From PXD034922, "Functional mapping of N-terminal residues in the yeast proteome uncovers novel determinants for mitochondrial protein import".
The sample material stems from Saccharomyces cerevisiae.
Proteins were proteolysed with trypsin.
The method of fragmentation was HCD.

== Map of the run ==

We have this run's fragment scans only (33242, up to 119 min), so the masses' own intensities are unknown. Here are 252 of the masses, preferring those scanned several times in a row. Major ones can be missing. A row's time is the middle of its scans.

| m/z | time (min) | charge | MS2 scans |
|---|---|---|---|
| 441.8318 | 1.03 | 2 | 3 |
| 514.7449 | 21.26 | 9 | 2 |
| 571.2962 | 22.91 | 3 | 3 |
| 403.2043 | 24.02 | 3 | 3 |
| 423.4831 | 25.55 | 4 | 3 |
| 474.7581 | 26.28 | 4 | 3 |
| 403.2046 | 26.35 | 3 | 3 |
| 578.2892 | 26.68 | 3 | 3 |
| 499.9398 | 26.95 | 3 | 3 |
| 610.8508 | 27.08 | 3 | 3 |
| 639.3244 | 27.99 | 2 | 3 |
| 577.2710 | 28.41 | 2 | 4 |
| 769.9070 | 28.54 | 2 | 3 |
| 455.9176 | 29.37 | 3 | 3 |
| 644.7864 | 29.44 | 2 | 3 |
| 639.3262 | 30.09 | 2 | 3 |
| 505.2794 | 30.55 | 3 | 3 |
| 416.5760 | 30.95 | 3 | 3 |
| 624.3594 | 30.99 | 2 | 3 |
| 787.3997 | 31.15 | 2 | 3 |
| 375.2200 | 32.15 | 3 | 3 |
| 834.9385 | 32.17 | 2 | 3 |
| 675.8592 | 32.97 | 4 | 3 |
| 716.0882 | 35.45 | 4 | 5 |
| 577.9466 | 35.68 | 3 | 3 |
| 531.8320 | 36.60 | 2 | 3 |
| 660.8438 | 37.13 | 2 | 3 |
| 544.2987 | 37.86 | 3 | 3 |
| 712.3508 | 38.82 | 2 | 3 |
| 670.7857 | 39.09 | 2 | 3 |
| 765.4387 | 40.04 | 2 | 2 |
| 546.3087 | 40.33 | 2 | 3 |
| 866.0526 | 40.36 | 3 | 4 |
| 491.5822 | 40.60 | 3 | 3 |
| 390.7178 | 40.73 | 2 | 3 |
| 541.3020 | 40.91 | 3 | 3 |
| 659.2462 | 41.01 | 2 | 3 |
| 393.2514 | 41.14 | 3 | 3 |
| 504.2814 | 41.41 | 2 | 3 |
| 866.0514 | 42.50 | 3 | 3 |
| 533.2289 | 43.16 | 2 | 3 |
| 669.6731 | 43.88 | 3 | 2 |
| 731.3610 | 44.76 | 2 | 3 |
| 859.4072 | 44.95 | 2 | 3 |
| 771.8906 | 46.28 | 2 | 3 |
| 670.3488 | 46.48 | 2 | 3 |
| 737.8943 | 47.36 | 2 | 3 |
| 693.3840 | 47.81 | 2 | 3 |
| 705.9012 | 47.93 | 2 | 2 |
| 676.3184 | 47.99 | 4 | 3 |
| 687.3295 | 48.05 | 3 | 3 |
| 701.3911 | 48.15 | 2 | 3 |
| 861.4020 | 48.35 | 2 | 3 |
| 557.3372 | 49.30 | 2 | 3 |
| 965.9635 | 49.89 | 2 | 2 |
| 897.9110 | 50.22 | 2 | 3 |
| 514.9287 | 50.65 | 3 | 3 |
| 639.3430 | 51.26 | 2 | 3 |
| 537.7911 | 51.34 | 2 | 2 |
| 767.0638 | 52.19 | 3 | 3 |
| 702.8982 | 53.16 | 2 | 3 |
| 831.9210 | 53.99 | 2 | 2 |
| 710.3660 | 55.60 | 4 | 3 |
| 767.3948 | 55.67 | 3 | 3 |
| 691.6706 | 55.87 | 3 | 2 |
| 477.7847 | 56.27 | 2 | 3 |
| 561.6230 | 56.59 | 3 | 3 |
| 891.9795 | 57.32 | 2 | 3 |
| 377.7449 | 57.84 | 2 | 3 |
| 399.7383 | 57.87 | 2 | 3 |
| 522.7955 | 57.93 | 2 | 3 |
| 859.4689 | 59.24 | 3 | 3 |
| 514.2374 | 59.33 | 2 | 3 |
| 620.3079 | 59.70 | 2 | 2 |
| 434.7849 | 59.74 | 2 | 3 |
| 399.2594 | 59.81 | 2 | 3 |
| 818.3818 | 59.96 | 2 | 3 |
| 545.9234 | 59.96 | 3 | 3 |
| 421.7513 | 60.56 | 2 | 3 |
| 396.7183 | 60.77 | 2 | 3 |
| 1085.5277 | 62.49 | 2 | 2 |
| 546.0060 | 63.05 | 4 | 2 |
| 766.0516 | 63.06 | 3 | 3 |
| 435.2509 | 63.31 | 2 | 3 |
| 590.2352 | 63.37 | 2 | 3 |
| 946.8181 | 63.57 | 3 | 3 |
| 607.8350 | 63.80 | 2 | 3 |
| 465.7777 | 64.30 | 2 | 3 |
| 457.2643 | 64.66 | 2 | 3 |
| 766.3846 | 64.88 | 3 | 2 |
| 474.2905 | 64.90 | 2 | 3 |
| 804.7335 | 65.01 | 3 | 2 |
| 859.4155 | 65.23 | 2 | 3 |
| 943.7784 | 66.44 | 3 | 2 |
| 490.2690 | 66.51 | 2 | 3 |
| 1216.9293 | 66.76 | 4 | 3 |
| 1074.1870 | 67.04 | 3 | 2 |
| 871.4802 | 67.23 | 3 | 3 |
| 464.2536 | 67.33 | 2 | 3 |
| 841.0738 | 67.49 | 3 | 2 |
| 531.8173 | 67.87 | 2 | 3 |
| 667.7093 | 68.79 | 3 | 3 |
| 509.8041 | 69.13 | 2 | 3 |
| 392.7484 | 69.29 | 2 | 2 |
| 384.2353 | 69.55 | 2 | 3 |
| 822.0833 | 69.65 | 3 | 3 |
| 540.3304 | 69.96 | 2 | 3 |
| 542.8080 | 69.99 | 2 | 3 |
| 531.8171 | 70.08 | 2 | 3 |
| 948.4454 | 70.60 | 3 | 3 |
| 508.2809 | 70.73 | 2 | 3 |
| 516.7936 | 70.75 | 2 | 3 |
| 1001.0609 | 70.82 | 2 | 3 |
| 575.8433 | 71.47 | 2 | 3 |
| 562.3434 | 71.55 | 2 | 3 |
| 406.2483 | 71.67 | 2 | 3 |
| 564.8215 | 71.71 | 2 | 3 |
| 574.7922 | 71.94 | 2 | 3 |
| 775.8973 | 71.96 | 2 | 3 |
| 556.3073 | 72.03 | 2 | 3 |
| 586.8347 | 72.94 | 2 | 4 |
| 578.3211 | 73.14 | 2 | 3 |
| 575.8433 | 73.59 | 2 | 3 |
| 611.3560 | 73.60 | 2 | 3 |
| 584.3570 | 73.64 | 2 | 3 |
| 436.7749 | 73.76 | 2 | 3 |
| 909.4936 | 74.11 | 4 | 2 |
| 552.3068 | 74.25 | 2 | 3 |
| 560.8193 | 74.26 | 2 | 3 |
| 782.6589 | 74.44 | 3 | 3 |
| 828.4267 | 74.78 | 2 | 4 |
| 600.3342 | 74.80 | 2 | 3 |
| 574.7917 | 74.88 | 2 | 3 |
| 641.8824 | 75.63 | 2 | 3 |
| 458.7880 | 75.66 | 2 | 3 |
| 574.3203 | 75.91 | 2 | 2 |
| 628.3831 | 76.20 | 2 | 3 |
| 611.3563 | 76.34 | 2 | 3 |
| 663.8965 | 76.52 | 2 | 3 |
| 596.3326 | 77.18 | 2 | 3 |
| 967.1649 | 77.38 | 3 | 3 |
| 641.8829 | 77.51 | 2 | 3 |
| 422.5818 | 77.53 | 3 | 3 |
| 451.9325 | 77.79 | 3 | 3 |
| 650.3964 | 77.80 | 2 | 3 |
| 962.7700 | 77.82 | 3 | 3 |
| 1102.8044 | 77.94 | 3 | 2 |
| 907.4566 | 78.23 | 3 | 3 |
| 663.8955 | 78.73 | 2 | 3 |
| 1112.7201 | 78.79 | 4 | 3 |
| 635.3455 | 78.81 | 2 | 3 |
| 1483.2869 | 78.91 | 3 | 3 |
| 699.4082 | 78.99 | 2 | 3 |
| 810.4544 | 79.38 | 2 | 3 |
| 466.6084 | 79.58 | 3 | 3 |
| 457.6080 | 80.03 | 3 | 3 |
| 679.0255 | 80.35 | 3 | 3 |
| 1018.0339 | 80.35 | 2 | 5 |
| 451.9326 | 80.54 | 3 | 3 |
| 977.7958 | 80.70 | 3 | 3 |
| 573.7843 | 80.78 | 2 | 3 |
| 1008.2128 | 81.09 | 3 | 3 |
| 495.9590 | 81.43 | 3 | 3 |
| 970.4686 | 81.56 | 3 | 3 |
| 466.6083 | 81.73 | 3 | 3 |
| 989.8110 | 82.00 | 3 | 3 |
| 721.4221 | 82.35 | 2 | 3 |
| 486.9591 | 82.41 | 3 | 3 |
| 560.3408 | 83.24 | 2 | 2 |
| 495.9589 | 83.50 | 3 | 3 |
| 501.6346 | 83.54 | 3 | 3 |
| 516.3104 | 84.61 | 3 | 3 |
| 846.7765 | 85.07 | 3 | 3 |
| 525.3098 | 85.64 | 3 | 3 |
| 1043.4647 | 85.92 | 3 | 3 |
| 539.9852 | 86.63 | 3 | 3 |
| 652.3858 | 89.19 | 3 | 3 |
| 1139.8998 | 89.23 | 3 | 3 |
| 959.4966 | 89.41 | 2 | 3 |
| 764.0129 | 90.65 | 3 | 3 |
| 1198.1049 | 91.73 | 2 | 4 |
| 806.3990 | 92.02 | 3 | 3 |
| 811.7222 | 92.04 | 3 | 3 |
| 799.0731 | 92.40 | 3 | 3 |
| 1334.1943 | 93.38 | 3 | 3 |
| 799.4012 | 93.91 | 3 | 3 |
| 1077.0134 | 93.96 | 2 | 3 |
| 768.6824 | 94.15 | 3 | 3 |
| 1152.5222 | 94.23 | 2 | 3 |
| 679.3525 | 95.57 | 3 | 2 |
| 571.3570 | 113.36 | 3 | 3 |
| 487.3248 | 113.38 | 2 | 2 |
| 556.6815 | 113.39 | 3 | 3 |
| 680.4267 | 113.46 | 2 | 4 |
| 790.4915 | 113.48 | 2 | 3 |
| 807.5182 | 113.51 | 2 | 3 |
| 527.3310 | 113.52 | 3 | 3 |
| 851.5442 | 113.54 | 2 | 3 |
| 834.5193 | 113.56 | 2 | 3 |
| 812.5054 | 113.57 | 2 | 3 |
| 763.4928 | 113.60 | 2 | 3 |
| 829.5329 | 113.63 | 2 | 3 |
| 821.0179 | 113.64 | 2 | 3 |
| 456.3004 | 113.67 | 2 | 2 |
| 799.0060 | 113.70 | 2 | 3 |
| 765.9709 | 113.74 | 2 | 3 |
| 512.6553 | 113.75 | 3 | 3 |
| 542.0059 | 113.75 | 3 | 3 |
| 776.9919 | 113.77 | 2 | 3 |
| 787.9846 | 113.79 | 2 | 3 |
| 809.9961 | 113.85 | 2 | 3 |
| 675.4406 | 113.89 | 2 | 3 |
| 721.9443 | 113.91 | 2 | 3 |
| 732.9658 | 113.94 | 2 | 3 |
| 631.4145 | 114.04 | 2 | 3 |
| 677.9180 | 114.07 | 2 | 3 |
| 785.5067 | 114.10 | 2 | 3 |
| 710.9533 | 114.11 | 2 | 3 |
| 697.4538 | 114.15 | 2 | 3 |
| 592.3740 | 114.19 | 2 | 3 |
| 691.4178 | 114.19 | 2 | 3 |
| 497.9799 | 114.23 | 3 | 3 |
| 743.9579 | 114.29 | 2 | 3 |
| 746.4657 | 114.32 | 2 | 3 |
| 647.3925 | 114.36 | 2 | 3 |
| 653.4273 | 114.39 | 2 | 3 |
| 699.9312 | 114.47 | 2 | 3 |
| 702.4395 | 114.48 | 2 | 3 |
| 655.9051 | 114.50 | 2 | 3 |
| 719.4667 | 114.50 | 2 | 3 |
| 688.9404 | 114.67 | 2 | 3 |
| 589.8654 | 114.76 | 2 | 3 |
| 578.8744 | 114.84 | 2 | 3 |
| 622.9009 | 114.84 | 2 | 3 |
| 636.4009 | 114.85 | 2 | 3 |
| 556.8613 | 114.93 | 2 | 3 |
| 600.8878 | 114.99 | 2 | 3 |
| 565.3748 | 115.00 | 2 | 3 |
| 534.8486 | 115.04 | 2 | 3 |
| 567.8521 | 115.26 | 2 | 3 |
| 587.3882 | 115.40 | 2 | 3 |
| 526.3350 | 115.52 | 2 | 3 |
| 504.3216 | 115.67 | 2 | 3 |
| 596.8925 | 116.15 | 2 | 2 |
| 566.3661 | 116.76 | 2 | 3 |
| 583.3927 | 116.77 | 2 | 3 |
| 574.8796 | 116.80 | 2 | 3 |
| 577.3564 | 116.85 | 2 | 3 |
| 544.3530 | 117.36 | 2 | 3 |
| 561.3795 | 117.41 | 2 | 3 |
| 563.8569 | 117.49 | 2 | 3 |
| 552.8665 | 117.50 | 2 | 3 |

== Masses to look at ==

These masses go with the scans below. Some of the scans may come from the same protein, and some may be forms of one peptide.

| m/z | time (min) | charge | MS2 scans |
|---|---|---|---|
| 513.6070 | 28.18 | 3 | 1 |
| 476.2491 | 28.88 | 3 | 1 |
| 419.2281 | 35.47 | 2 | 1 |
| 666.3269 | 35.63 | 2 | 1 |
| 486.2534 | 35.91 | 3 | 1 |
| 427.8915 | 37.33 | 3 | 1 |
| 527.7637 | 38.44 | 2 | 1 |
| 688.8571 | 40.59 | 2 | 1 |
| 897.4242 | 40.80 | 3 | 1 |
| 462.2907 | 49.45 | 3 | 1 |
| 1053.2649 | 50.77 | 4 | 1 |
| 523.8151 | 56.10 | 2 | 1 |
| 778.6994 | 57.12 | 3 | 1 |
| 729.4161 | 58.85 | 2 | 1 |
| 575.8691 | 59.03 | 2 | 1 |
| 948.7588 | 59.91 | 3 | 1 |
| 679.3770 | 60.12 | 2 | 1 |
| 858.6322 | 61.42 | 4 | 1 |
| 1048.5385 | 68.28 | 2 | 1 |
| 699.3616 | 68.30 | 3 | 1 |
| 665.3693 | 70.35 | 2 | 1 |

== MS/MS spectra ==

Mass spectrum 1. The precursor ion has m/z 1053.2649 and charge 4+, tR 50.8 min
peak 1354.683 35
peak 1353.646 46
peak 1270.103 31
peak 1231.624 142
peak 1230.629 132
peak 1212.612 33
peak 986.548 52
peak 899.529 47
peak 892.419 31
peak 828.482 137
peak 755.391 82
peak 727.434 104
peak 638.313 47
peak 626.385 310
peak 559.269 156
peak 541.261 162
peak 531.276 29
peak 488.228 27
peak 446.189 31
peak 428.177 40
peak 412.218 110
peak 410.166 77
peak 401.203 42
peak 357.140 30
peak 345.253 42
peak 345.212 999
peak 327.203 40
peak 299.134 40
Rank 1: SAIESAPVPPSEQVKEETEVAETEQSNIDESATTPAIPTK (high)
Source protein: Eukaryotic initiation factor 4F subunit p150 (TIF4631, P39935)
Peaks accounted for:
peak 1354.683 35 <n/a>
peak 1353.646 46 <n/a>
peak 1270.103 31 <n/a>
peak 1231.624 142 <y12 isotope>
peak 1230.629 132 <y12>
peak 1212.612 33 <y12-H2O>
peak 986.548 52 <y10>
peak 899.529 47 <n/a>
peak 892.419 31 <n/a>
peak 828.482 137 <y8>
peak 755.391 82 <b8>
peak 727.434 104 <y7>
peak 638.313 47 <b7-H2O>
peak 626.385 310 <y6>
peak 559.269 156 <b6>
peak 541.261 162 <b6-H2O>
peak 531.276 29 <a6>
peak 488.228 27 <b5>
peak 446.189 31 <TEQS internal>
peak 428.177 40 <n/a>
peak 412.218 110 <n/a>
peak 410.166 77 <n/a>
peak 401.203 42 <b4>
peak 357.140 30 <n/a>
peak 345.253 42 <n/a>
peak 345.212 999 <y3>
peak 327.203 40 <y3-H2O>
peak 299.134 40 <n/a>

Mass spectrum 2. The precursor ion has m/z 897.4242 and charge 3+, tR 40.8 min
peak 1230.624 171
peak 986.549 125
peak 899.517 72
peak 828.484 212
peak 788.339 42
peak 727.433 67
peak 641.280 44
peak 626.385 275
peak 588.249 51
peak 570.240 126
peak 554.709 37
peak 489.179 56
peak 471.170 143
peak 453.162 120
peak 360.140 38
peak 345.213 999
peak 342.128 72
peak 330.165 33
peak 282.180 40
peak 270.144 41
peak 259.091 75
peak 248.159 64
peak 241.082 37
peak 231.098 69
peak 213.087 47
Relative to scan 1, this peptide measures about 1519.78 Da lighter. The peaks in common include scan 1's y3, y6, y7, y8, y10 and y12.
Rank 1: EETEVAETEQSNIDESATTPAIPTK (very high)
Source protein: Eukaryotic initiation factor 4F subunit p150 (TIF4631, P39935)
Peaks accounted for:
peak 1230.624 171 <y12>
peak 986.549 125 <y10>
peak 899.517 72 <y9>
peak 828.484 212 <y8>
peak 788.339 42 <n/a>
peak 727.433 67 <y7>
peak 641.280 44 <b6-H2O>
peak 626.385 275 <y6>
peak 588.249 51 <b5>
peak 570.240 126 <b5-H2O>
peak 554.709 37 <n/a>
peak 489.179 56 <b4>
peak 471.170 143 <b4-H2O>
peak 453.162 120 <n/a>
peak 360.140 38 <b3>
peak 345.213 999 <y3>
peak 342.128 72 <b3-H2O>
peak 330.165 33 <TEV internal>
peak 282.180 40 <PAI internal>
peak 270.144 41 <TPA internal>
peak 259.091 75 <b2>
peak 248.159 64 <y2>
peak 241.082 37 <b2-H2O>
peak 231.098 69 <a2>
peak 213.087 47 <n/a>

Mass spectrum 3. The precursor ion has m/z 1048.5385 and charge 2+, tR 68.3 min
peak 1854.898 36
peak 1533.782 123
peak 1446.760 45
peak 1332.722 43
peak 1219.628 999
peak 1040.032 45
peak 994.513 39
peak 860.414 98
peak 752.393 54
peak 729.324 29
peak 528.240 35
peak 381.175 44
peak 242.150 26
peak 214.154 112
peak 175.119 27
Rank 1: QLSSFSNIPQLETSLFER (high)
Source protein: Putative ATP-dependent RNA helicase ECM32 (ECM32, P32644)
Peaks accounted for:
peak 1854.898 36 <y16>
peak 1533.782 123 <y13>
peak 1446.760 45 <y12>
peak 1332.722 43 <y11>
peak 1219.628 999 <y10>
peak 1040.032 45 <parent-NH3 2+>
peak 994.513 39 <y8>
peak 860.414 98 <b8-NH3>
peak 752.393 54 <y6>
peak 729.324 29 <n/a>
peak 528.240 35 <n/a>
peak 381.175 44 <n/a>
peak 242.150 26 <b2>
peak 214.154 112 <a2>
peak 175.119 27 <y1>

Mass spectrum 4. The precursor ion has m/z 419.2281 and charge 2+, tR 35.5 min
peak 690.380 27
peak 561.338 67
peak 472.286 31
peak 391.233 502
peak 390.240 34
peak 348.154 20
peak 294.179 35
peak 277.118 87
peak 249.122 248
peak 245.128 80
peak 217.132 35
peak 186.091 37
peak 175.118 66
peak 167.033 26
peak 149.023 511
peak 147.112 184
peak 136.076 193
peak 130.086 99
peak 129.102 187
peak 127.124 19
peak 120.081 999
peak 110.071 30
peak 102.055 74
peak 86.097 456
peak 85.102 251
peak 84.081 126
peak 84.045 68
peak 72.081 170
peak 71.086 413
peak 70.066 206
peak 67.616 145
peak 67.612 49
Rank 1: FEAVPFK (very high)
Source protein: Phosphatidylinositol 4-kinase STT4 (STT4, P37297)
Peaks accounted for:
peak 690.380 27 <y6>
peak 561.338 67 <y5>
peak 472.286 31 <n/a>
peak 391.233 502 <y3>
peak 390.240 34 <n/a>
peak 348.154 20 <b3>
peak 294.179 35 <y2>
peak 277.118 87 <b2>
peak 249.122 248 <a2>
peak 245.128 80 <PF internal>
peak 217.132 35 <PF-CO internal>
peak 186.091 37 <n/a>
peak 175.118 66 <n/a>
peak 167.033 26 <n/a>
peak 149.023 511 <n/a>
peak 147.112 184 <y1>
peak 136.076 193 <n/a>
peak 130.086 99 <y1-NH3>
peak 129.102 187 <y1-H2O>
peak 127.124 19 <n/a>
peak 120.081 999 <F immonium>
peak 110.071 30 <n/a>
peak 102.055 74 <E immonium>
peak 86.097 456 <n/a>
peak 85.102 251 <n/a>
peak 84.081 126 <K-NH3 immonium>
peak 84.045 68 <E-H2O immonium>
peak 72.081 170 <V immonium>
peak 71.086 413 <n/a>
peak 70.066 206 <P immonium>
peak 67.616 145 <n/a>
peak 67.612 49 <n/a>

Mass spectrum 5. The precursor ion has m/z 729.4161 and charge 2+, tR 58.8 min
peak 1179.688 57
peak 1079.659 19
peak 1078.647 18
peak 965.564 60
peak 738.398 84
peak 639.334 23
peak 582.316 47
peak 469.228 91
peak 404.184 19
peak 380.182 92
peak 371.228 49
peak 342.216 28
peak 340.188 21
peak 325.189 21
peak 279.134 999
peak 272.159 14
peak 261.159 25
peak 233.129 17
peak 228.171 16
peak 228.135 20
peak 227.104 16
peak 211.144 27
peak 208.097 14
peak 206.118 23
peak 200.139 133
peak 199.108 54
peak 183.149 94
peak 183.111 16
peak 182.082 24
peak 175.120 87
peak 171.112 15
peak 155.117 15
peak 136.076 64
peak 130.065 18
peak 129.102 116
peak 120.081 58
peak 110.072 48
Rank 1: KVPLEEIGVITPY (high)
Source protein: Putative ATP-dependent RNA helicase ECM32 (ECM32, P32644)
Peaks accounted for:
peak 1179.688 57 <b11>
peak 1079.659 19 <b10 isotope>
peak 1078.647 18 <b10>
peak 965.564 60 <b9>
peak 738.398 84 <n/a>
peak 639.334 23 <PLEEIG internal>
peak 582.316 47 <PLEEI internal>
peak 469.228 91 <PLEE internal>
peak 404.184 19 <n/a>
peak 380.182 92 <y3>
peak 371.228 49 <GVIT internal>
peak 342.216 28 <n/a>
peak 340.188 21 <b6-NH3 2+>
peak 325.189 21 <n/a>
peak 279.134 999 <y2>
peak 272.159 14 <n/a>
peak 261.159 25 <n/a>
peak 233.129 17 <n/a>
peak 228.171 16 <b2>
peak 228.135 20 <n/a>
peak 227.104 16 <n/a>
peak 211.144 27 <b2-NH3>
peak 208.097 14 <n/a>
peak 206.118 23 <n/a>
peak 200.139 133 <n/a>
peak 199.108 54 <TP internal>
peak 183.149 94 <n/a>
peak 183.111 16 <n/a>
peak 182.082 24 <y1>
peak 175.120 87 <n/a>
peak 171.112 15 <IG internal>
peak 155.117 15 <n/a>
peak 136.076 64 <Y immonium>
peak 130.065 18 <n/a>
peak 129.102 116 <n/a>
peak 120.081 58 <n/a>
peak 110.072 48 <n/a>

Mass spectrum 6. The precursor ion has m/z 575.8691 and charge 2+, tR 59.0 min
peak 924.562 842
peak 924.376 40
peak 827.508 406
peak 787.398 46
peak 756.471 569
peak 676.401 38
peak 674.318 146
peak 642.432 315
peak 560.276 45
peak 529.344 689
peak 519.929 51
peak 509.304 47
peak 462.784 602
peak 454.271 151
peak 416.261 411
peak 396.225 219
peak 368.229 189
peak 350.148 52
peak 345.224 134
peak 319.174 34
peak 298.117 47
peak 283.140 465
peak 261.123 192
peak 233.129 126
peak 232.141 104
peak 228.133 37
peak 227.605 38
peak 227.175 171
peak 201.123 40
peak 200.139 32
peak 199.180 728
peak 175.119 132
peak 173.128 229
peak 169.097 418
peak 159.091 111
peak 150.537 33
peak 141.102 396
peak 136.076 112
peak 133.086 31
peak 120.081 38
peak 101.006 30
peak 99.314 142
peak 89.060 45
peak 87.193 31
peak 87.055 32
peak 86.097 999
Rank 1: LLPANLLALGR (very high)
Source protein: Putative ATP-dependent RNA helicase ECM32 (ECM32, P32644)
Peaks accounted for:
peak 924.562 842 <y9>
peak 924.376 40 <n/a>
peak 827.508 406 <y8>
peak 787.398 46 <n/a>
peak 756.471 569 <y7>
peak 676.401 38 <n/a>
peak 674.318 146 <n/a>
peak 642.432 315 <y6>
peak 560.276 45 <n/a>
peak 529.344 689 <y5>
peak 519.929 51 <n/a>
peak 509.304 47 <b5>
peak 462.784 602 <y9 2+>
peak 454.271 151 <y9-NH3 2+>
peak 416.261 411 <y4>
peak 396.225 219 <LPAN internal>
peak 368.229 189 <n/a>
peak 350.148 52 <n/a>
peak 345.224 134 <y3>
peak 319.174 34 <n/a>
peak 298.117 47 <n/a>
peak 283.140 465 <PAN internal>
peak 261.123 192 <n/a>
peak 233.129 126 <n/a>
peak 232.141 104 <y2>
peak 228.133 37 <NL internal>
peak 227.605 38 <n/a>
peak 227.175 171 <b2>
peak 201.123 40 <n/a>
peak 200.139 32 <NL-CO internal>
peak 199.180 728 <a2>
peak 175.119 132 <y1>
peak 173.128 229 <n/a>
peak 169.097 418 <PA internal>
peak 159.091 111 <n/a>
peak 150.537 33 <n/a>
peak 141.102 396 <PA-CO internal>
peak 136.076 112 <n/a>
peak 133.086 31 <n/a>
peak 120.081 38 <n/a>
peak 101.006 30 <n/a>
peak 99.314 142 <n/a>
peak 89.060 45 <n/a>
peak 87.193 31 <n/a>
peak 87.055 32 <N immonium>
peak 86.097 999 <L/I immonium>

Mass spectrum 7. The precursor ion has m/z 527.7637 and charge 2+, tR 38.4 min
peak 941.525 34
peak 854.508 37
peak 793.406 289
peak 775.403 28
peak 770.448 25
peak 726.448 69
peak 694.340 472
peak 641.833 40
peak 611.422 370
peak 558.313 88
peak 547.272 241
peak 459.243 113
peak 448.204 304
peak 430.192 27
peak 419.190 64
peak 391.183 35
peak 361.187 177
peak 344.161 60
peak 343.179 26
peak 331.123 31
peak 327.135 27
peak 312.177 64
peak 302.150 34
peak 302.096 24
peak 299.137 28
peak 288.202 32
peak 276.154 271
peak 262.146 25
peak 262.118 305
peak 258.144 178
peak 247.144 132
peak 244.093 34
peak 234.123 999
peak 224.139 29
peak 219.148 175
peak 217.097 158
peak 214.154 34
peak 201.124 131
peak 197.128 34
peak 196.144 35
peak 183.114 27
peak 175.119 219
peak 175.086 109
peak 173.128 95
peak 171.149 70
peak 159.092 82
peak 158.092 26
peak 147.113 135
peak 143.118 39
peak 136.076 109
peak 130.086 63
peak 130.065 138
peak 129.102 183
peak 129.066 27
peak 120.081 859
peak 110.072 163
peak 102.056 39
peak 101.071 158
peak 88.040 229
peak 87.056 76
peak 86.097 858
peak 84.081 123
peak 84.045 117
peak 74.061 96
Rank 1: NFVFVGDEK (very high)
Source protein: Putative ATP-dependent RNA helicase ECM32 (ECM32, P32644)
Peaks accounted for:
peak 941.525 34 <n/a>
peak 854.508 37 <n/a>
peak 793.406 289 <y7>
peak 775.403 28 <y7-H2O>
peak 770.448 25 <n/a>
peak 726.448 69 <n/a>
peak 694.340 472 <y6>
peak 641.833 40 <n/a>
peak 611.422 370 <n/a>
peak 558.313 88 <n/a>
peak 547.272 241 <y5>
peak 459.243 113 <n/a>
peak 448.204 304 <y4>
peak 430.192 27 <y4-H2O>
peak 419.190 64 <FVGD internal>
peak 391.183 35 <y3>
peak 361.187 177 <b3>
peak 344.161 60 <b3-NH3>
peak 343.179 26 <b3-H2O>
peak 331.123 31 <n/a>
peak 327.135 27 <n/a>
peak 312.177 64 <n/a>
peak 302.150 34 <n/a>
peak 302.096 24 <GDE internal>
peak 299.137 28 <n/a>
peak 288.202 32 <n/a>
peak 276.154 271 <y2>
peak 262.146 25 <n/a>
peak 262.118 305 <b2>
peak 258.144 178 <y2-H2O>
peak 247.144 132 <FV internal>
peak 244.093 34 <n/a>
peak 234.123 999 <a2>
peak 224.139 29 <n/a>
peak 219.148 175 <FV-CO internal>
peak 217.097 158 <n/a>
peak 214.154 34 <n/a>
peak 201.124 131 <n/a>
peak 197.128 34 <n/a>
peak 196.144 35 <n/a>
peak 183.114 27 <n/a>
peak 175.119 219 <n/a>
peak 175.086 109 <n/a>
peak 173.128 95 <n/a>
peak 171.149 70 <n/a>
peak 159.092 82 <n/a>
peak 158.092 26 <n/a>
peak 147.113 135 <y1>
peak 143.118 39 <n/a>
peak 136.076 109 <n/a>
peak 130.086 63 <y1-NH3>
peak 130.065 138 <n/a>
peak 129.102 183 <y1-H2O>
peak 129.066 27 <n/a>
peak 120.081 859 <F immonium>
peak 110.072 163 <n/a>
peak 102.056 39 <E immonium>
peak 101.071 158 <n/a>
peak 88.040 229 <D immonium>
peak 87.056 76 <a1>
peak 86.097 858 <n/a>
peak 84.081 123 <K-NH3 immonium>
peak 84.045 117 <E-H2O immonium>
peak 74.061 96 <n/a>

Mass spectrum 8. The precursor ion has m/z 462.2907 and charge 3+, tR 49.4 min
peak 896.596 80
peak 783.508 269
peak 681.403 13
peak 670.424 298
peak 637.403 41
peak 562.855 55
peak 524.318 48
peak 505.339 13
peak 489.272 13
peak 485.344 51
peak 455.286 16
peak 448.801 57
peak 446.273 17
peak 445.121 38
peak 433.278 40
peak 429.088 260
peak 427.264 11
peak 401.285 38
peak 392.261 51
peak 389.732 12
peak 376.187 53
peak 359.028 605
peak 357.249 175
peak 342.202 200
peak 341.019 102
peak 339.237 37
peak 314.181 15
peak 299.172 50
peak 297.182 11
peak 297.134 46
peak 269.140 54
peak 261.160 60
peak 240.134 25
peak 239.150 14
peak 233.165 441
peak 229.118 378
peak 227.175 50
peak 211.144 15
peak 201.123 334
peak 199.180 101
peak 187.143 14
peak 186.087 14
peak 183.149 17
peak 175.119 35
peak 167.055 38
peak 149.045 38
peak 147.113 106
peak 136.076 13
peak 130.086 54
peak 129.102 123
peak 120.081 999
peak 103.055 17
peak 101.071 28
Rank 1: FIDLLLGQKPIK (very high)
Source protein: Putative ATP-dependent RNA helicase ECM32 (ECM32, P32644)
Peaks accounted for:
peak 896.596 80 <y8>
peak 783.508 269 <y7>
peak 681.403 13 <n/a>
peak 670.424 298 <y6>
peak 637.403 41 <n/a>
peak 562.855 55 <y10 2+>
peak 524.318 48 <n/a>
peak 505.339 13 <y9 2+>
peak 489.272 13 <b4>
peak 485.344 51 <y4>
peak 455.286 16 <IDLL internal>
peak 448.801 57 <y8 2+>
peak 446.273 17 <n/a>
peak 445.121 38 <n/a>
peak 433.278 40 <n/a>
peak 429.088 260 <n/a>
peak 427.264 11 <LGQK internal>
peak 401.285 38 <n/a>
peak 392.261 51 <y7 2+>
peak 389.732 12 <n/a>
peak 376.187 53 <b3>
peak 359.028 605 <n/a>
peak 357.249 175 <y3>
peak 342.202 200 <IDL internal>
peak 341.019 102 <n/a>
peak 339.237 37 <y3-H2O>
peak 314.181 15 <GQK internal>
peak 299.172 50 <LGQ internal>
peak 297.182 11 <n/a>
peak 297.134 46 <n/a>
peak 269.140 54 <n/a>
peak 261.160 60 <b2>
peak 240.134 25 <n/a>
peak 239.150 14 <n/a>
peak 233.165 441 <a2>
peak 229.118 378 <ID internal>
peak 227.175 50 <LL internal>
peak 211.144 15 <PI internal>
peak 201.123 334 <ID-CO internal>
peak 199.180 101 <LL-CO internal>
peak 187.143 14 <n/a>
peak 186.087 14 <GQ internal>
peak 183.149 17 <PI-CO internal>
peak 175.119 35 <n/a>
peak 167.055 38 <n/a>
peak 149.045 38 <n/a>
peak 147.113 106 <y1>
peak 136.076 13 <n/a>
peak 130.086 54 <y1-NH3>
peak 129.102 123 <y1-H2O>
peak 120.081 999 <F immonium>
peak 103.055 17 <n/a>
peak 101.071 28 <Q immonium>

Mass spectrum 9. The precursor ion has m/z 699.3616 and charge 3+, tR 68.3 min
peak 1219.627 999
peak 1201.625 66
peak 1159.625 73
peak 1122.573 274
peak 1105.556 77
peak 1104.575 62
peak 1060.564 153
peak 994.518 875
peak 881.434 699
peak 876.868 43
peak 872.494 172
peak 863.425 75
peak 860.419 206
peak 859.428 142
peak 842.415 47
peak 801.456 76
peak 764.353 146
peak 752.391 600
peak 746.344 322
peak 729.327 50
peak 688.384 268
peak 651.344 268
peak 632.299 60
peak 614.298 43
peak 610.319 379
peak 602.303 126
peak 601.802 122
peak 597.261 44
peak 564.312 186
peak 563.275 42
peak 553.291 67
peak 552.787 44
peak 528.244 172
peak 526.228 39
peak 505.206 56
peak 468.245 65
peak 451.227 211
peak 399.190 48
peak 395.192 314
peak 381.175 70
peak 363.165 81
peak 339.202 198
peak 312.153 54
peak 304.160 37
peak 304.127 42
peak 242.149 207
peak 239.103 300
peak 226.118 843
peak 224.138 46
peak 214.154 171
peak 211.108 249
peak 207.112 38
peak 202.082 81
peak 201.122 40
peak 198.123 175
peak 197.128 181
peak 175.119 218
Same neutral mass as scan 3, at another charge and at about the same time. The peaks in common include scan 3's b2, y1, y6, y8 and y10.
Rank 1: QLSSFSNIPQLETSLFER (very high)
Source protein: Putative ATP-dependent RNA helicase ECM32 (ECM32, P32644)
Peaks accounted for:
peak 1219.627 999 <y10>
peak 1201.625 66 <y10-H2O>
peak 1159.625 73 <n/a>
peak 1122.573 274 <y9>
peak 1105.556 77 <y9-NH3>
peak 1104.575 62 <n/a>
peak 1060.564 153 <n/a>
peak 994.518 875 <y8>
peak 881.434 699 <y7>
peak 876.868 43 <n/a>
peak 872.494 172 <n/a>
peak 863.425 75 <y7-H2O>
peak 860.419 206 <b8-NH3>
peak 859.428 142 <b8-H2O>
peak 842.415 47 <n/a>
peak 801.456 76 <n/a>
peak 764.353 146 <b7>
peak 752.391 600 <y6>
peak 746.344 322 <b7-H2O>
peak 729.327 50 <n/a>
peak 688.384 268 <n/a>
peak 651.344 268 <y5>
peak 632.299 60 <b6-H2O>
peak 614.298 43 <n/a>
peak 610.319 379 <y10 2+>
peak 602.303 126 <y10-NH3 2+ isotope>
peak 601.802 122 <y10-NH3 2+>
peak 597.261 44 <n/a>
peak 564.312 186 <y4>
peak 563.275 42 <b5>
peak 553.291 67 <n/a>
peak 552.787 44 <y9-H2O 2+>
peak 528.244 172 <n/a>
peak 526.228 39 <n/a>
peak 505.206 56 <n/a>
peak 468.245 65 <PQLE internal>
peak 451.227 211 <y3>
peak 399.190 48 <b4-NH3>
peak 395.192 314 <n/a>
peak 381.175 70 <n/a>
peak 363.165 81 <n/a>
peak 339.202 198 <IPQ internal>
peak 312.153 54 <b3-NH3>
peak 304.160 37 <y2>
peak 304.127 42 <n/a>
peak 242.149 207 <b2>
peak 239.103 300 <n/a>
peak 226.118 843 <y3 2+>
peak 224.138 46 <b2-H2O>
peak 214.154 171 <a2>
peak 211.108 249 <n/a>
peak 207.112 38 <n/a>
peak 202.082 81 <SN internal>
peak 201.122 40 <LS internal>
peak 198.123 175 <n/a>
peak 197.128 181 <n/a>
peak 175.119 218 <y1>

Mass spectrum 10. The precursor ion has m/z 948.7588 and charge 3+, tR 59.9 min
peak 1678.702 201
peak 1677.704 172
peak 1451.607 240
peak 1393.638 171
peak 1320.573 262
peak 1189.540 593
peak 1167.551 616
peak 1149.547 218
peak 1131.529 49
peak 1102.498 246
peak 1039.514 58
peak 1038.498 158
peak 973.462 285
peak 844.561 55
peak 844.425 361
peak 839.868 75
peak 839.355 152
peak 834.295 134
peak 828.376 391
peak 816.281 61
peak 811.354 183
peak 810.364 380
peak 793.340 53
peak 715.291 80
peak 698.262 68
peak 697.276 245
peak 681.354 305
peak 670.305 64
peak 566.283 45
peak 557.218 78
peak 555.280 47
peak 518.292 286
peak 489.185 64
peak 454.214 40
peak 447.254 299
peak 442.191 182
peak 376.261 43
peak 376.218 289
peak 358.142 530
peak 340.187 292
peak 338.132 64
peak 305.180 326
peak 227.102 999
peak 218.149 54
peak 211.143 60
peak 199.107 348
Rank 1: LPTNEDGTPLEPEMMSEEYYAAASAK (very high)
Source protein: Eukaryotic initiation factor 4F subunit p150 (TIF4631, P39935)
Peaks accounted for:
peak 1678.702 201 <y15 isotope>
peak 1677.704 172 <y15>
peak 1451.607 240 <y13>
peak 1393.638 171 <b13>
peak 1320.573 262 <y12>
peak 1189.540 593 <y11>
peak 1167.551 616 <b11>
peak 1149.547 218 <b11-H2O>
peak 1131.529 49 <n/a>
peak 1102.498 246 <y10>
peak 1039.514 58 <n/a>
peak 1038.498 158 <b10>
peak 973.462 285 <y9>
peak 844.561 55 <n/a>
peak 844.425 361 <y8>
peak 839.868 75 <n/a>
peak 839.355 152 <y15 2+>
peak 834.295 134 <n/a>
peak 828.376 391 <b8>
peak 816.281 61 <n/a>
peak 811.354 183 <b8-NH3>
peak 810.364 380 <b8-H2O>
peak 793.340 53 <n/a>
peak 715.291 80 <n/a>
peak 698.262 68 <n/a>
peak 697.276 245 <n/a>
peak 681.354 305 <y7>
peak 670.305 64 <b6>
peak 566.283 45 <PLEPE internal>
peak 557.218 78 <PTNED internal>
peak 555.280 47 <b5>
peak 518.292 286 <y6>
peak 489.185 64 <PEMM internal>
peak 454.214 40 <n/a>
peak 447.254 299 <y5>
peak 442.191 182 <PTNE internal>
peak 376.261 43 <n/a>
peak 376.218 289 <y4>
peak 358.142 530 <PEM internal>
peak 340.187 292 <PLE internal>
peak 338.132 64 <n/a>
peak 305.180 326 <y3>
peak 227.102 999 <EP internal>
peak 218.149 54 <y2>
peak 211.143 60 <b2>
peak 199.107 348 <PT internal>

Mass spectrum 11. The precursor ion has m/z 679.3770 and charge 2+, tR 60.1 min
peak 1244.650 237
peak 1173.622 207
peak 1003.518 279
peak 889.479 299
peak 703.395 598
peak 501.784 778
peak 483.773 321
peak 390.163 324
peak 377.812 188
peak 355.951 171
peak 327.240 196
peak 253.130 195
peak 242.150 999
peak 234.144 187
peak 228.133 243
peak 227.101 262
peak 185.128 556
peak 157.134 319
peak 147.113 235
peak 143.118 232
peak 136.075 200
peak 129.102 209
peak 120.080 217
Rank 1: IAGLNWDITNLK (very high)
Source protein: Cold sensitive U2 snRNA suppressor 1 (CUS1, Q02554)
Peaks accounted for:
peak 1244.650 237 <y11>
peak 1173.622 207 <y10>
peak 1003.518 279 <y8>
peak 889.479 299 <y7>
peak 703.395 598 <y6>
peak 501.784 778 <n/a>
peak 483.773 321 <n/a>
peak 390.163 324 <n/a>
peak 377.812 188 <n/a>
peak 355.951 171 <n/a>
peak 327.240 196 <n/a>
peak 253.130 195 <n/a>
peak 242.150 999 <b3>
peak 234.144 187 <n/a>
peak 228.133 243 <LN internal>
peak 227.101 262 <n/a>
peak 185.128 556 <b2>
peak 157.134 319 <a2>
peak 147.113 235 <y1>
peak 143.118 232 <n/a>
peak 136.075 200 <n/a>
peak 129.102 209 <y1-H2O>
peak 120.080 217 <n/a>

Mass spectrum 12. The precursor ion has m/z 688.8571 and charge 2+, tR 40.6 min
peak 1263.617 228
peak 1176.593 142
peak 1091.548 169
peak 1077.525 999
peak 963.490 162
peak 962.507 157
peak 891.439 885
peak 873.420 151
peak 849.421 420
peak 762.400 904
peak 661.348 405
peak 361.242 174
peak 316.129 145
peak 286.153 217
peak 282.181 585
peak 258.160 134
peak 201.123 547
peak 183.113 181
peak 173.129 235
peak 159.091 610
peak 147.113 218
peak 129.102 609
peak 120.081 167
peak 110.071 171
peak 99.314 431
Rank 1: ISVWETNGETLK (very high)
Source protein: Eukaryotic initiation factor 4F subunit p150 (TIF4631, P39935)
Peaks accounted for:
peak 1263.617 228 <y11>
peak 1176.593 142 <y10>
peak 1091.548 169 <n/a>
peak 1077.525 999 <y9>
peak 963.490 162 <n/a>
peak 962.507 157 <n/a>
peak 891.439 885 <y8>
peak 873.420 151 <y8-H2O>
peak 849.421 420 <n/a>
peak 762.400 904 <y7>
peak 661.348 405 <y6>
peak 361.242 174 <y3>
peak 316.129 145 <WE internal>
peak 286.153 217 <VW internal>
peak 282.181 585 <b3-H2O>
peak 258.160 134 <VW-CO internal>
peak 201.123 547 <b2>
peak 183.113 181 <b2-H2O>
peak 173.129 235 <a2>
peak 159.091 610 <W immonium>
peak 147.113 218 <y1>
peak 129.102 609 <y1-H2O>
peak 120.081 167 <n/a>
peak 110.071 171 <n/a>
peak 99.314 431 <n/a>

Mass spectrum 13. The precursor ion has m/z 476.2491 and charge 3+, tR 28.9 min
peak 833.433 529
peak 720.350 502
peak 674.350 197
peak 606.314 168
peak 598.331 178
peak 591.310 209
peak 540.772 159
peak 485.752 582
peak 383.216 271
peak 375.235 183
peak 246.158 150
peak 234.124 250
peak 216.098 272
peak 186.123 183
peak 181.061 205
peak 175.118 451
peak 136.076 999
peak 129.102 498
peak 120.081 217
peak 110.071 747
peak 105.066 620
Rank 1: SQLQHIESEISR (very high)
Source protein: DNA repair protein RAD50 (RAD50, P12753)
Peaks accounted for:
peak 833.433 529 <y7>
peak 720.350 502 <y6>
peak 674.350 197 <n/a>
peak 606.314 168 <y10 2+>
peak 598.331 178 <n/a>
peak 591.310 209 <y5>
peak 540.772 159 <y9-H2O 2+>
peak 485.752 582 <y8 2+>
peak 383.216 271 <n/a>
peak 375.235 183 <y3>
peak 246.158 150 <n/a>
peak 234.124 250 <n/a>
peak 216.098 272 <b2>
peak 186.123 183 <n/a>
peak 181.061 205 <n/a>
peak 175.118 451 <y1>
peak 136.076 999 <n/a>
peak 129.102 498 <n/a>
peak 120.081 217 <n/a>
peak 110.071 747 <H immonium>
peak 105.066 620 <n/a>

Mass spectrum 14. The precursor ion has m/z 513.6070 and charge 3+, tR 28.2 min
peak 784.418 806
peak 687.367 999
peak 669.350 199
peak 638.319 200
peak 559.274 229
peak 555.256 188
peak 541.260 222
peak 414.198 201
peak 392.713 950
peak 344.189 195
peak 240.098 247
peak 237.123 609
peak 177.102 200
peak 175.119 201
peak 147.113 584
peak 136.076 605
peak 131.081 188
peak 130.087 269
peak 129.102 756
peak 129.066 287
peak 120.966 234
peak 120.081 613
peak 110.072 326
Rank 1: SAIESAPVPPSEQVK (high)
Source protein: Eukaryotic initiation factor 4F subunit p150 (TIF4631, P39935)
Peaks accounted for:
peak 784.418 806 <y7>
peak 687.367 999 <y6>
peak 669.350 199 <y6-H2O>
peak 638.319 200 <b7-H2O>
peak 559.274 229 <b6>
peak 555.256 188 <n/a>
peak 541.260 222 <b6-H2O>
peak 414.198 201 <n/a>
peak 392.713 950 <y7 2+>
peak 344.189 195 <y6 2+>
peak 240.098 247 <n/a>
peak 237.123 609 <n/a>
peak 177.102 200 <n/a>
peak 175.119 201 <n/a>
peak 147.113 584 <y1>
peak 136.076 605 <n/a>
peak 131.081 188 <a2>
peak 130.087 269 <y1-NH3>
peak 129.102 756 <y1-H2O>
peak 129.066 287 <n/a>
peak 120.966 234 <n/a>
peak 120.081 613 <n/a>
peak 110.072 326 <n/a>

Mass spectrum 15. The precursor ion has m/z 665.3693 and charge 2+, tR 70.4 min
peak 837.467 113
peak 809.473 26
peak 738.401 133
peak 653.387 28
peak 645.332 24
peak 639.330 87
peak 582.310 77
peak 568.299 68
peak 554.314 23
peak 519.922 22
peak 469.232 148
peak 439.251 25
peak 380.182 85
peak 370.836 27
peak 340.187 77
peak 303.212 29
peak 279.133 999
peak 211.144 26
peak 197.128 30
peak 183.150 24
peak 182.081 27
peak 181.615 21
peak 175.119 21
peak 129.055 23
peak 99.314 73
Relative to scan 5, this peptide measures about 128.09 Da lighter. The peaks in common include that scan's y1, y2 and y3. Shifted by that mass: scan 5's b9 to 837.467 (b8 here).
Rank 1: VPLEEIGVITPY (very high)
Source protein: Putative ATP-dependent RNA helicase ECM32 (ECM32, P32644)
Peaks accounted for:
peak 837.467 113 <b8>
peak 809.473 26 <a8>
peak 738.401 133 <b7>
peak 653.387 28 <n/a>
peak 645.332 24 <n/a>
peak 639.330 87 <PLEEIG internal>
peak 582.310 77 <PLEEI internal>
peak 568.299 68 <b5>
peak 554.314 23 <n/a>
peak 519.922 22 <n/a>
peak 469.232 148 <n/a>
peak 439.251 25 <b4>
peak 380.182 85 <y3>
peak 370.836 27 <n/a>
peak 340.187 77 <PLE internal>
peak 303.212 29 <n/a>
peak 279.133 999 <y2>
peak 211.144 26 <PL internal>
peak 197.128 30 <b2>
peak 183.150 24 <PL-CO internal>
peak 182.081 27 <y1>
peak 181.615 21 <n/a>
peak 175.119 21 <n/a>
peak 129.055 23 <n/a>
peak 99.314 73 <n/a>

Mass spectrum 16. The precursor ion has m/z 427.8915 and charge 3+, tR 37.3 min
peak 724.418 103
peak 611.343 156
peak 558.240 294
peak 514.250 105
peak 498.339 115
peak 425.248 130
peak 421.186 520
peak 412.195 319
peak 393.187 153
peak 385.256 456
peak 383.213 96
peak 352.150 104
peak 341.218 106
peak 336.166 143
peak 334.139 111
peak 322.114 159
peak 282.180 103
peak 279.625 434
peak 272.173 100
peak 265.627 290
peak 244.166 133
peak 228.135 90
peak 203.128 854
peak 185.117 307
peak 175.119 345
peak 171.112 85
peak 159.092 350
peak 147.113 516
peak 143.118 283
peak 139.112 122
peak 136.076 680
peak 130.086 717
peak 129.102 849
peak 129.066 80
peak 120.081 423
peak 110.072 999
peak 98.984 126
Rank 1: unidentified

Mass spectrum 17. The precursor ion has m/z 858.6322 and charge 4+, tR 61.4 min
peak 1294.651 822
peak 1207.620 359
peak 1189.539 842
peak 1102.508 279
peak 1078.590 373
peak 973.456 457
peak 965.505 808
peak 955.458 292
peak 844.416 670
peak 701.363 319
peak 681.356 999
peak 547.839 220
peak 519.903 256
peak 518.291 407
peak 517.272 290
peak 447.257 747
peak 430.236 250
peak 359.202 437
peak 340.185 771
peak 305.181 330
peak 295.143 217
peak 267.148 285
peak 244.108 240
Compared with scan 10, this peptide measures about 587.25 Da heavier. Shared peaks include that scan's y3, y5, y6, y7, y8, y9, y10 and y11.
Rank 1: GWTDKLPTNEDGTPLEPEMMSEEYYAAASAK (high)
Source protein: Eukaryotic initiation factor 4F subunit p150 (TIF4631, P39935)
Peaks accounted for:
peak 1294.651 822 <n/a>
peak 1207.620 359 <n/a>
peak 1189.539 842 <y11>
peak 1102.508 279 <y10>
peak 1078.590 373 <n/a>
peak 973.456 457 <y9>
peak 965.505 808 <n/a>
peak 955.458 292 <y9-H2O>
peak 844.416 670 <y8>
peak 701.363 319 <b6>
peak 681.356 999 <y7>
peak 547.839 220 <n/a>
peak 519.903 256 <n/a>
peak 518.291 407 <y6>
peak 517.272 290 <n/a>
peak 447.257 747 <y5>
peak 430.236 250 <y5-NH3>
peak 359.202 437 <n/a>
peak 340.185 771 <PLE internal>
peak 305.181 330 <y3>
peak 295.143 217 <n/a>
peak 267.148 285 <n/a>
peak 244.108 240 <b2>
Likely also present: FFQSELSTFISAPSR (2+, m/z 858.93): b2 295.143, y3 359.202, y5 517.272, y9 965.505, y10 1078.590

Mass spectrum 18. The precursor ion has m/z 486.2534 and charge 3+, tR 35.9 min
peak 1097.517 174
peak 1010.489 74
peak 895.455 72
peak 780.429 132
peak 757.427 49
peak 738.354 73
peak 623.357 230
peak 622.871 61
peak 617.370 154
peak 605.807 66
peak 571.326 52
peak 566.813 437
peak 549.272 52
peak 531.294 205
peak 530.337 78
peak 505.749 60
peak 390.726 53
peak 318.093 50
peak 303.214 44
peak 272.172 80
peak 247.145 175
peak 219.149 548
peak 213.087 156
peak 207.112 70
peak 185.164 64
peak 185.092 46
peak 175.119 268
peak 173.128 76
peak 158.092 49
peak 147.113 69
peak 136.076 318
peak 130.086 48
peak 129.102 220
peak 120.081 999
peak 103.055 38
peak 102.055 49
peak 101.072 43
Rank 1: FVLSDDYSNLKR (very high)
Source protein: Structural maintenance of chromosomes protein 3 (SMC3, P47037)
Peaks accounted for:
peak 1097.517 174 <y9>
peak 1010.489 74 <y8>
peak 895.455 72 <y7>
peak 780.429 132 <y6>
peak 757.427 49 <n/a>
peak 738.354 73 <n/a>
peak 623.357 230 <n/a>
peak 622.871 61 <n/a>
peak 617.370 154 <y5>
peak 605.807 66 <y10 2+>
peak 571.326 52 <n/a>
peak 566.813 437 <n/a>
peak 549.272 52 <y9 2+>
peak 531.294 205 <n/a>
peak 530.337 78 <y4>
peak 505.749 60 <y8 2+>
peak 390.726 53 <y6 2+>
peak 318.093 50 <SDD internal>
peak 303.214 44 <y2>
peak 272.172 80 <n/a>
peak 247.145 175 <b2>
peak 219.149 548 <a2>
peak 213.087 156 <n/a>
peak 207.112 70 <n/a>
peak 185.164 64 <n/a>
peak 185.092 46 <n/a>
peak 175.119 268 <y1>
peak 173.128 76 <n/a>
peak 158.092 49 <y1-NH3>
peak 147.113 69 <n/a>
peak 136.076 318 <Y immonium>
peak 130.086 48 <n/a>
peak 129.102 220 <n/a>
peak 120.081 999 <F immonium>
peak 103.055 38 <n/a>
peak 102.055 49 <n/a>
peak 101.072 43 <n/a>

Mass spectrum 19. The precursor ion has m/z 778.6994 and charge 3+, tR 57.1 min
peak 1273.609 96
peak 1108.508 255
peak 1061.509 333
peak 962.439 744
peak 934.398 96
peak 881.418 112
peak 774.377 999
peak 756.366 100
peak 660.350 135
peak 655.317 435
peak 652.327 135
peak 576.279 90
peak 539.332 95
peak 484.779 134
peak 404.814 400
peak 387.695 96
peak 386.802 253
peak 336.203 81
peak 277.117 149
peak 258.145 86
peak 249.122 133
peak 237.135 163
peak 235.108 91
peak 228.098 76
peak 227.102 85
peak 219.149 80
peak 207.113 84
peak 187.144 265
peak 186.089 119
Rank 1: VHVGFDPETGSFVGMPTNWEK (high)
Source protein: Serine/threonine-protein kinase CLA4 (CLA4, P48562)
Peaks accounted for:
peak 1273.609 96 <n/a>
peak 1108.508 255 <b11-H2O>
peak 1061.509 333 <y9>
peak 962.439 744 <y8>
peak 934.398 96 <n/a>
peak 881.418 112 <b8>
peak 774.377 999 <y6>
peak 756.366 100 <y6-H2O>
peak 660.350 135 <n/a>
peak 655.317 435 <b6>
peak 652.327 135 <n/a>
peak 576.279 90 <y4>
peak 539.332 95 <n/a>
peak 484.779 134 <n/a>
peak 404.814 400 <n/a>
peak 387.695 96 <y6 2+>
peak 386.802 253 <n/a>
peak 336.203 81 <b3>
peak 277.117 149 <n/a>
peak 258.145 86 <y2-H2O>
peak 249.122 133 <n/a>
peak 237.135 163 <b2>
peak 235.108 91 <SF internal>
peak 228.098 76 <n/a>
peak 227.102 85 <PE internal>
peak 219.149 80 <n/a>
peak 207.113 84 <SF-CO internal>
peak 187.144 265 <n/a>
peak 186.089 119 <n/a>

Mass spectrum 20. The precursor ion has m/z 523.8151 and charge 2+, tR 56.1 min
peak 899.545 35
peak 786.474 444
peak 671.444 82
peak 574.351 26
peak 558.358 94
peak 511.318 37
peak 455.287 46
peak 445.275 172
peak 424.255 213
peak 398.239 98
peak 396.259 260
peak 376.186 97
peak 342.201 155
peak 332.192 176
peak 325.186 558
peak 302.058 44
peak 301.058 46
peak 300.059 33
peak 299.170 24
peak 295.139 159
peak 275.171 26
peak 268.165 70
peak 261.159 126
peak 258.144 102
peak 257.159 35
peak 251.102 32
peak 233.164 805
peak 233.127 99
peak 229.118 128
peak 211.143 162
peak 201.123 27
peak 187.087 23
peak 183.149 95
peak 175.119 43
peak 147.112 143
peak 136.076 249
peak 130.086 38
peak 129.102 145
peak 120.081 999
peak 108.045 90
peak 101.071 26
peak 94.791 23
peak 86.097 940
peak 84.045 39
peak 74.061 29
Against scan 8, the neutral mass is about 338.23 Da lighter. The peaks in common include that scan's b2, b3 and y1. Moved by the same mass: that scan's y6 to 332.192 (y3 here), y7 to 445.275 (y4 here), y8 to 558.358 (y5 here).
Rank 1: FIDLLLGQK (very high)
Source protein: Putative ATP-dependent RNA helicase ECM32 (ECM32, P32644)
Peaks accounted for:
peak 899.545 35 <y8>
peak 786.474 444 <y7>
peak 671.444 82 <y6>
peak 574.351 26 <n/a>
peak 558.358 94 <y5>
peak 511.318 37 <n/a>
peak 455.287 46 <IDLL internal>
peak 445.275 172 <y4>
peak 424.255 213 <n/a>
peak 398.239 98 <n/a>
peak 396.259 260 <n/a>
peak 376.186 97 <b3>
peak 342.201 155 <IDL internal>
peak 332.192 176 <y3>
peak 325.186 558 <n/a>
peak 302.058 44 <n/a>
peak 301.058 46 <n/a>
peak 300.059 33 <n/a>
peak 299.170 24 <LGQ internal>
peak 295.139 159 <n/a>
peak 275.171 26 <y2>
peak 268.165 70 <n/a>
peak 261.159 126 <b2>
peak 258.144 102 <y2-NH3>
peak 257.159 35 <y2-H2O>
peak 251.102 32 <n/a>
peak 233.164 805 <a2>
peak 233.127 99 <n/a>
peak 229.118 128 <ID internal>
peak 211.143 162 <n/a>
peak 201.123 27 <ID-CO internal>
peak 187.087 23 <n/a>
peak 183.149 95 <n/a>
peak 175.119 43 <n/a>
peak 147.112 143 <y1>
peak 136.076 249 <n/a>
peak 130.086 38 <y1-NH3>
peak 129.102 145 <y1-H2O>
peak 120.081 999 <F immonium>
peak 108.045 90 <n/a>
peak 101.071 26 <Q immonium>
peak 94.791 23 <n/a>
peak 86.097 940 <L/I immonium>
peak 84.045 39 <Q-NH3 immonium>
peak 74.061 29 <n/a>

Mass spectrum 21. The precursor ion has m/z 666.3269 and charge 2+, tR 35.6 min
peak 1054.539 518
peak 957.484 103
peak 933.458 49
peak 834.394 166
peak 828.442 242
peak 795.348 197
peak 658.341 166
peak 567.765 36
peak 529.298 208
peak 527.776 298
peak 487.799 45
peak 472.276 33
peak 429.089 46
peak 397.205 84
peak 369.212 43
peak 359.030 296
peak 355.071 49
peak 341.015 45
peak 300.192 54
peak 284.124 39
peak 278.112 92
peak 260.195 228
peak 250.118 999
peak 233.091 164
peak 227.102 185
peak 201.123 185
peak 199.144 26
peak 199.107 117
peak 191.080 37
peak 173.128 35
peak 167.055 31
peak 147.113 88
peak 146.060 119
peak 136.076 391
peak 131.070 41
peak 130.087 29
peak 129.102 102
Rank 1: NYPEGIEGPDIK (very high)
Source protein: Eukaryotic initiation factor 4F subunit p150 (TIF4631, P39935)
Peaks accounted for:
peak 1054.539 518 <y10>
peak 957.484 103 <y9>
peak 933.458 49 <n/a>
peak 834.394 166 <n/a>
peak 828.442 242 <y8>
peak 795.348 197 <n/a>
peak 658.341 166 <y6>
peak 567.765 36 <n/a>
peak 529.298 208 <y5>
peak 527.776 298 <y10 2+>
peak 487.799 45 <n/a>
peak 472.276 33 <y4>
peak 429.089 46 <n/a>
peak 397.205 84 <PEGI internal>
peak 369.212 43 <n/a>
peak 359.030 296 <n/a>
peak 355.071 49 <n/a>
peak 341.015 45 <n/a>
peak 300.192 54 <n/a>
peak 284.124 39 <PEG internal>
peak 278.112 92 <b2>
peak 260.195 228 <y2>
peak 250.118 999 <a2>
peak 233.091 164 <n/a>
peak 227.102 185 <PE internal>
peak 201.123 185 <n/a>
peak 199.144 26 <n/a>
peak 199.107 117 <PE-CO internal>
peak 191.080 37 <n/a>
peak 173.128 35 <n/a>
peak 167.055 31 <n/a>
peak 147.113 88 <y1>
peak 146.060 119 <n/a>
peak 136.076 391 <Y immonium>
peak 131.070 41 <n/a>
peak 130.087 29 <y1-NH3>
peak 129.102 102 <y1-H2O>

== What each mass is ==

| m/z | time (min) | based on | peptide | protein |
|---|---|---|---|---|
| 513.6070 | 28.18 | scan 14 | SAIESAPVPPSEQVK | TIF4631 |
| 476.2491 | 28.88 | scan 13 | SQLQHIESEISR | RAD50 |
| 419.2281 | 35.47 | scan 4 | FEAVPFK | STT4 |
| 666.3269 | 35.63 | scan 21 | NYPEGIEGPDIK | TIF4631 |
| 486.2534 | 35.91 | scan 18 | FVLSDDYSNLKR | SMC3 |
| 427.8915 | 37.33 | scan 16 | unknown | - |
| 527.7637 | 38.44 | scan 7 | NFVFVGDEK | ECM32 |
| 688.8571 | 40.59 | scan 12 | ISVWETNGETLK | TIF4631 |
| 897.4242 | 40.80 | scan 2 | EETEVAETEQSNIDESATTPAIPTK | TIF4631 |
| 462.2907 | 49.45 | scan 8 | FIDLLLGQKPIK | ECM32 |
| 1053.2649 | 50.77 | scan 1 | SAIESAPVPPSEQVKEETEVAETEQSNIDESATTPAIPTK | TIF4631 |
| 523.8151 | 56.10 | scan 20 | FIDLLLGQK | ECM32 |
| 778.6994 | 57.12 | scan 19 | VHVGFDPETGSFVGMPTNWEK | CLA4 |
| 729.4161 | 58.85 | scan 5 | KVPLEEIGVITPY | ECM32 |
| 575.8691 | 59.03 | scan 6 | LLPANLLALGR | ECM32 |
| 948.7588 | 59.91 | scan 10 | LPTNEDGTPLEPEMMSEEYYAAASAK | TIF4631 |
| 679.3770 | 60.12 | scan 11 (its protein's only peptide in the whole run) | IAGLNWDITNLK | CUS1 (rests on one peptide) |
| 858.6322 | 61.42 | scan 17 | GWTDKLPTNEDGTPLEPEMMSEEYYAAASAK | TIF4631 |
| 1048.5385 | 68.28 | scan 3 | QLSSFSNIPQLETSLFER | ECM32 |
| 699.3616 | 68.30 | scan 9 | QLSSFSNIPQLETSLFER | ECM32 |
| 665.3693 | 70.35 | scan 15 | VPLEEIGVITPY | ECM32 |

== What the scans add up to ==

- Scans 1, 2, 10, 12, 14, 17 and 21: 7 peptides of Eukaryotic initiation factor 4F subunit p150 (TIF4631, P39935). These scans cover residues 333-372, 431-442, 635-646 and 710-740 of its 952 residues.
- Scans 3, 5, 6, 7, 8, 9, 15 and 20: 7 peptides of Putative ATP-dependent RNA helicase ECM32 (ECM32, P32644). These scans cover residues 532-542, 623-634, 841-867 and 967-979 of its 1121 residues.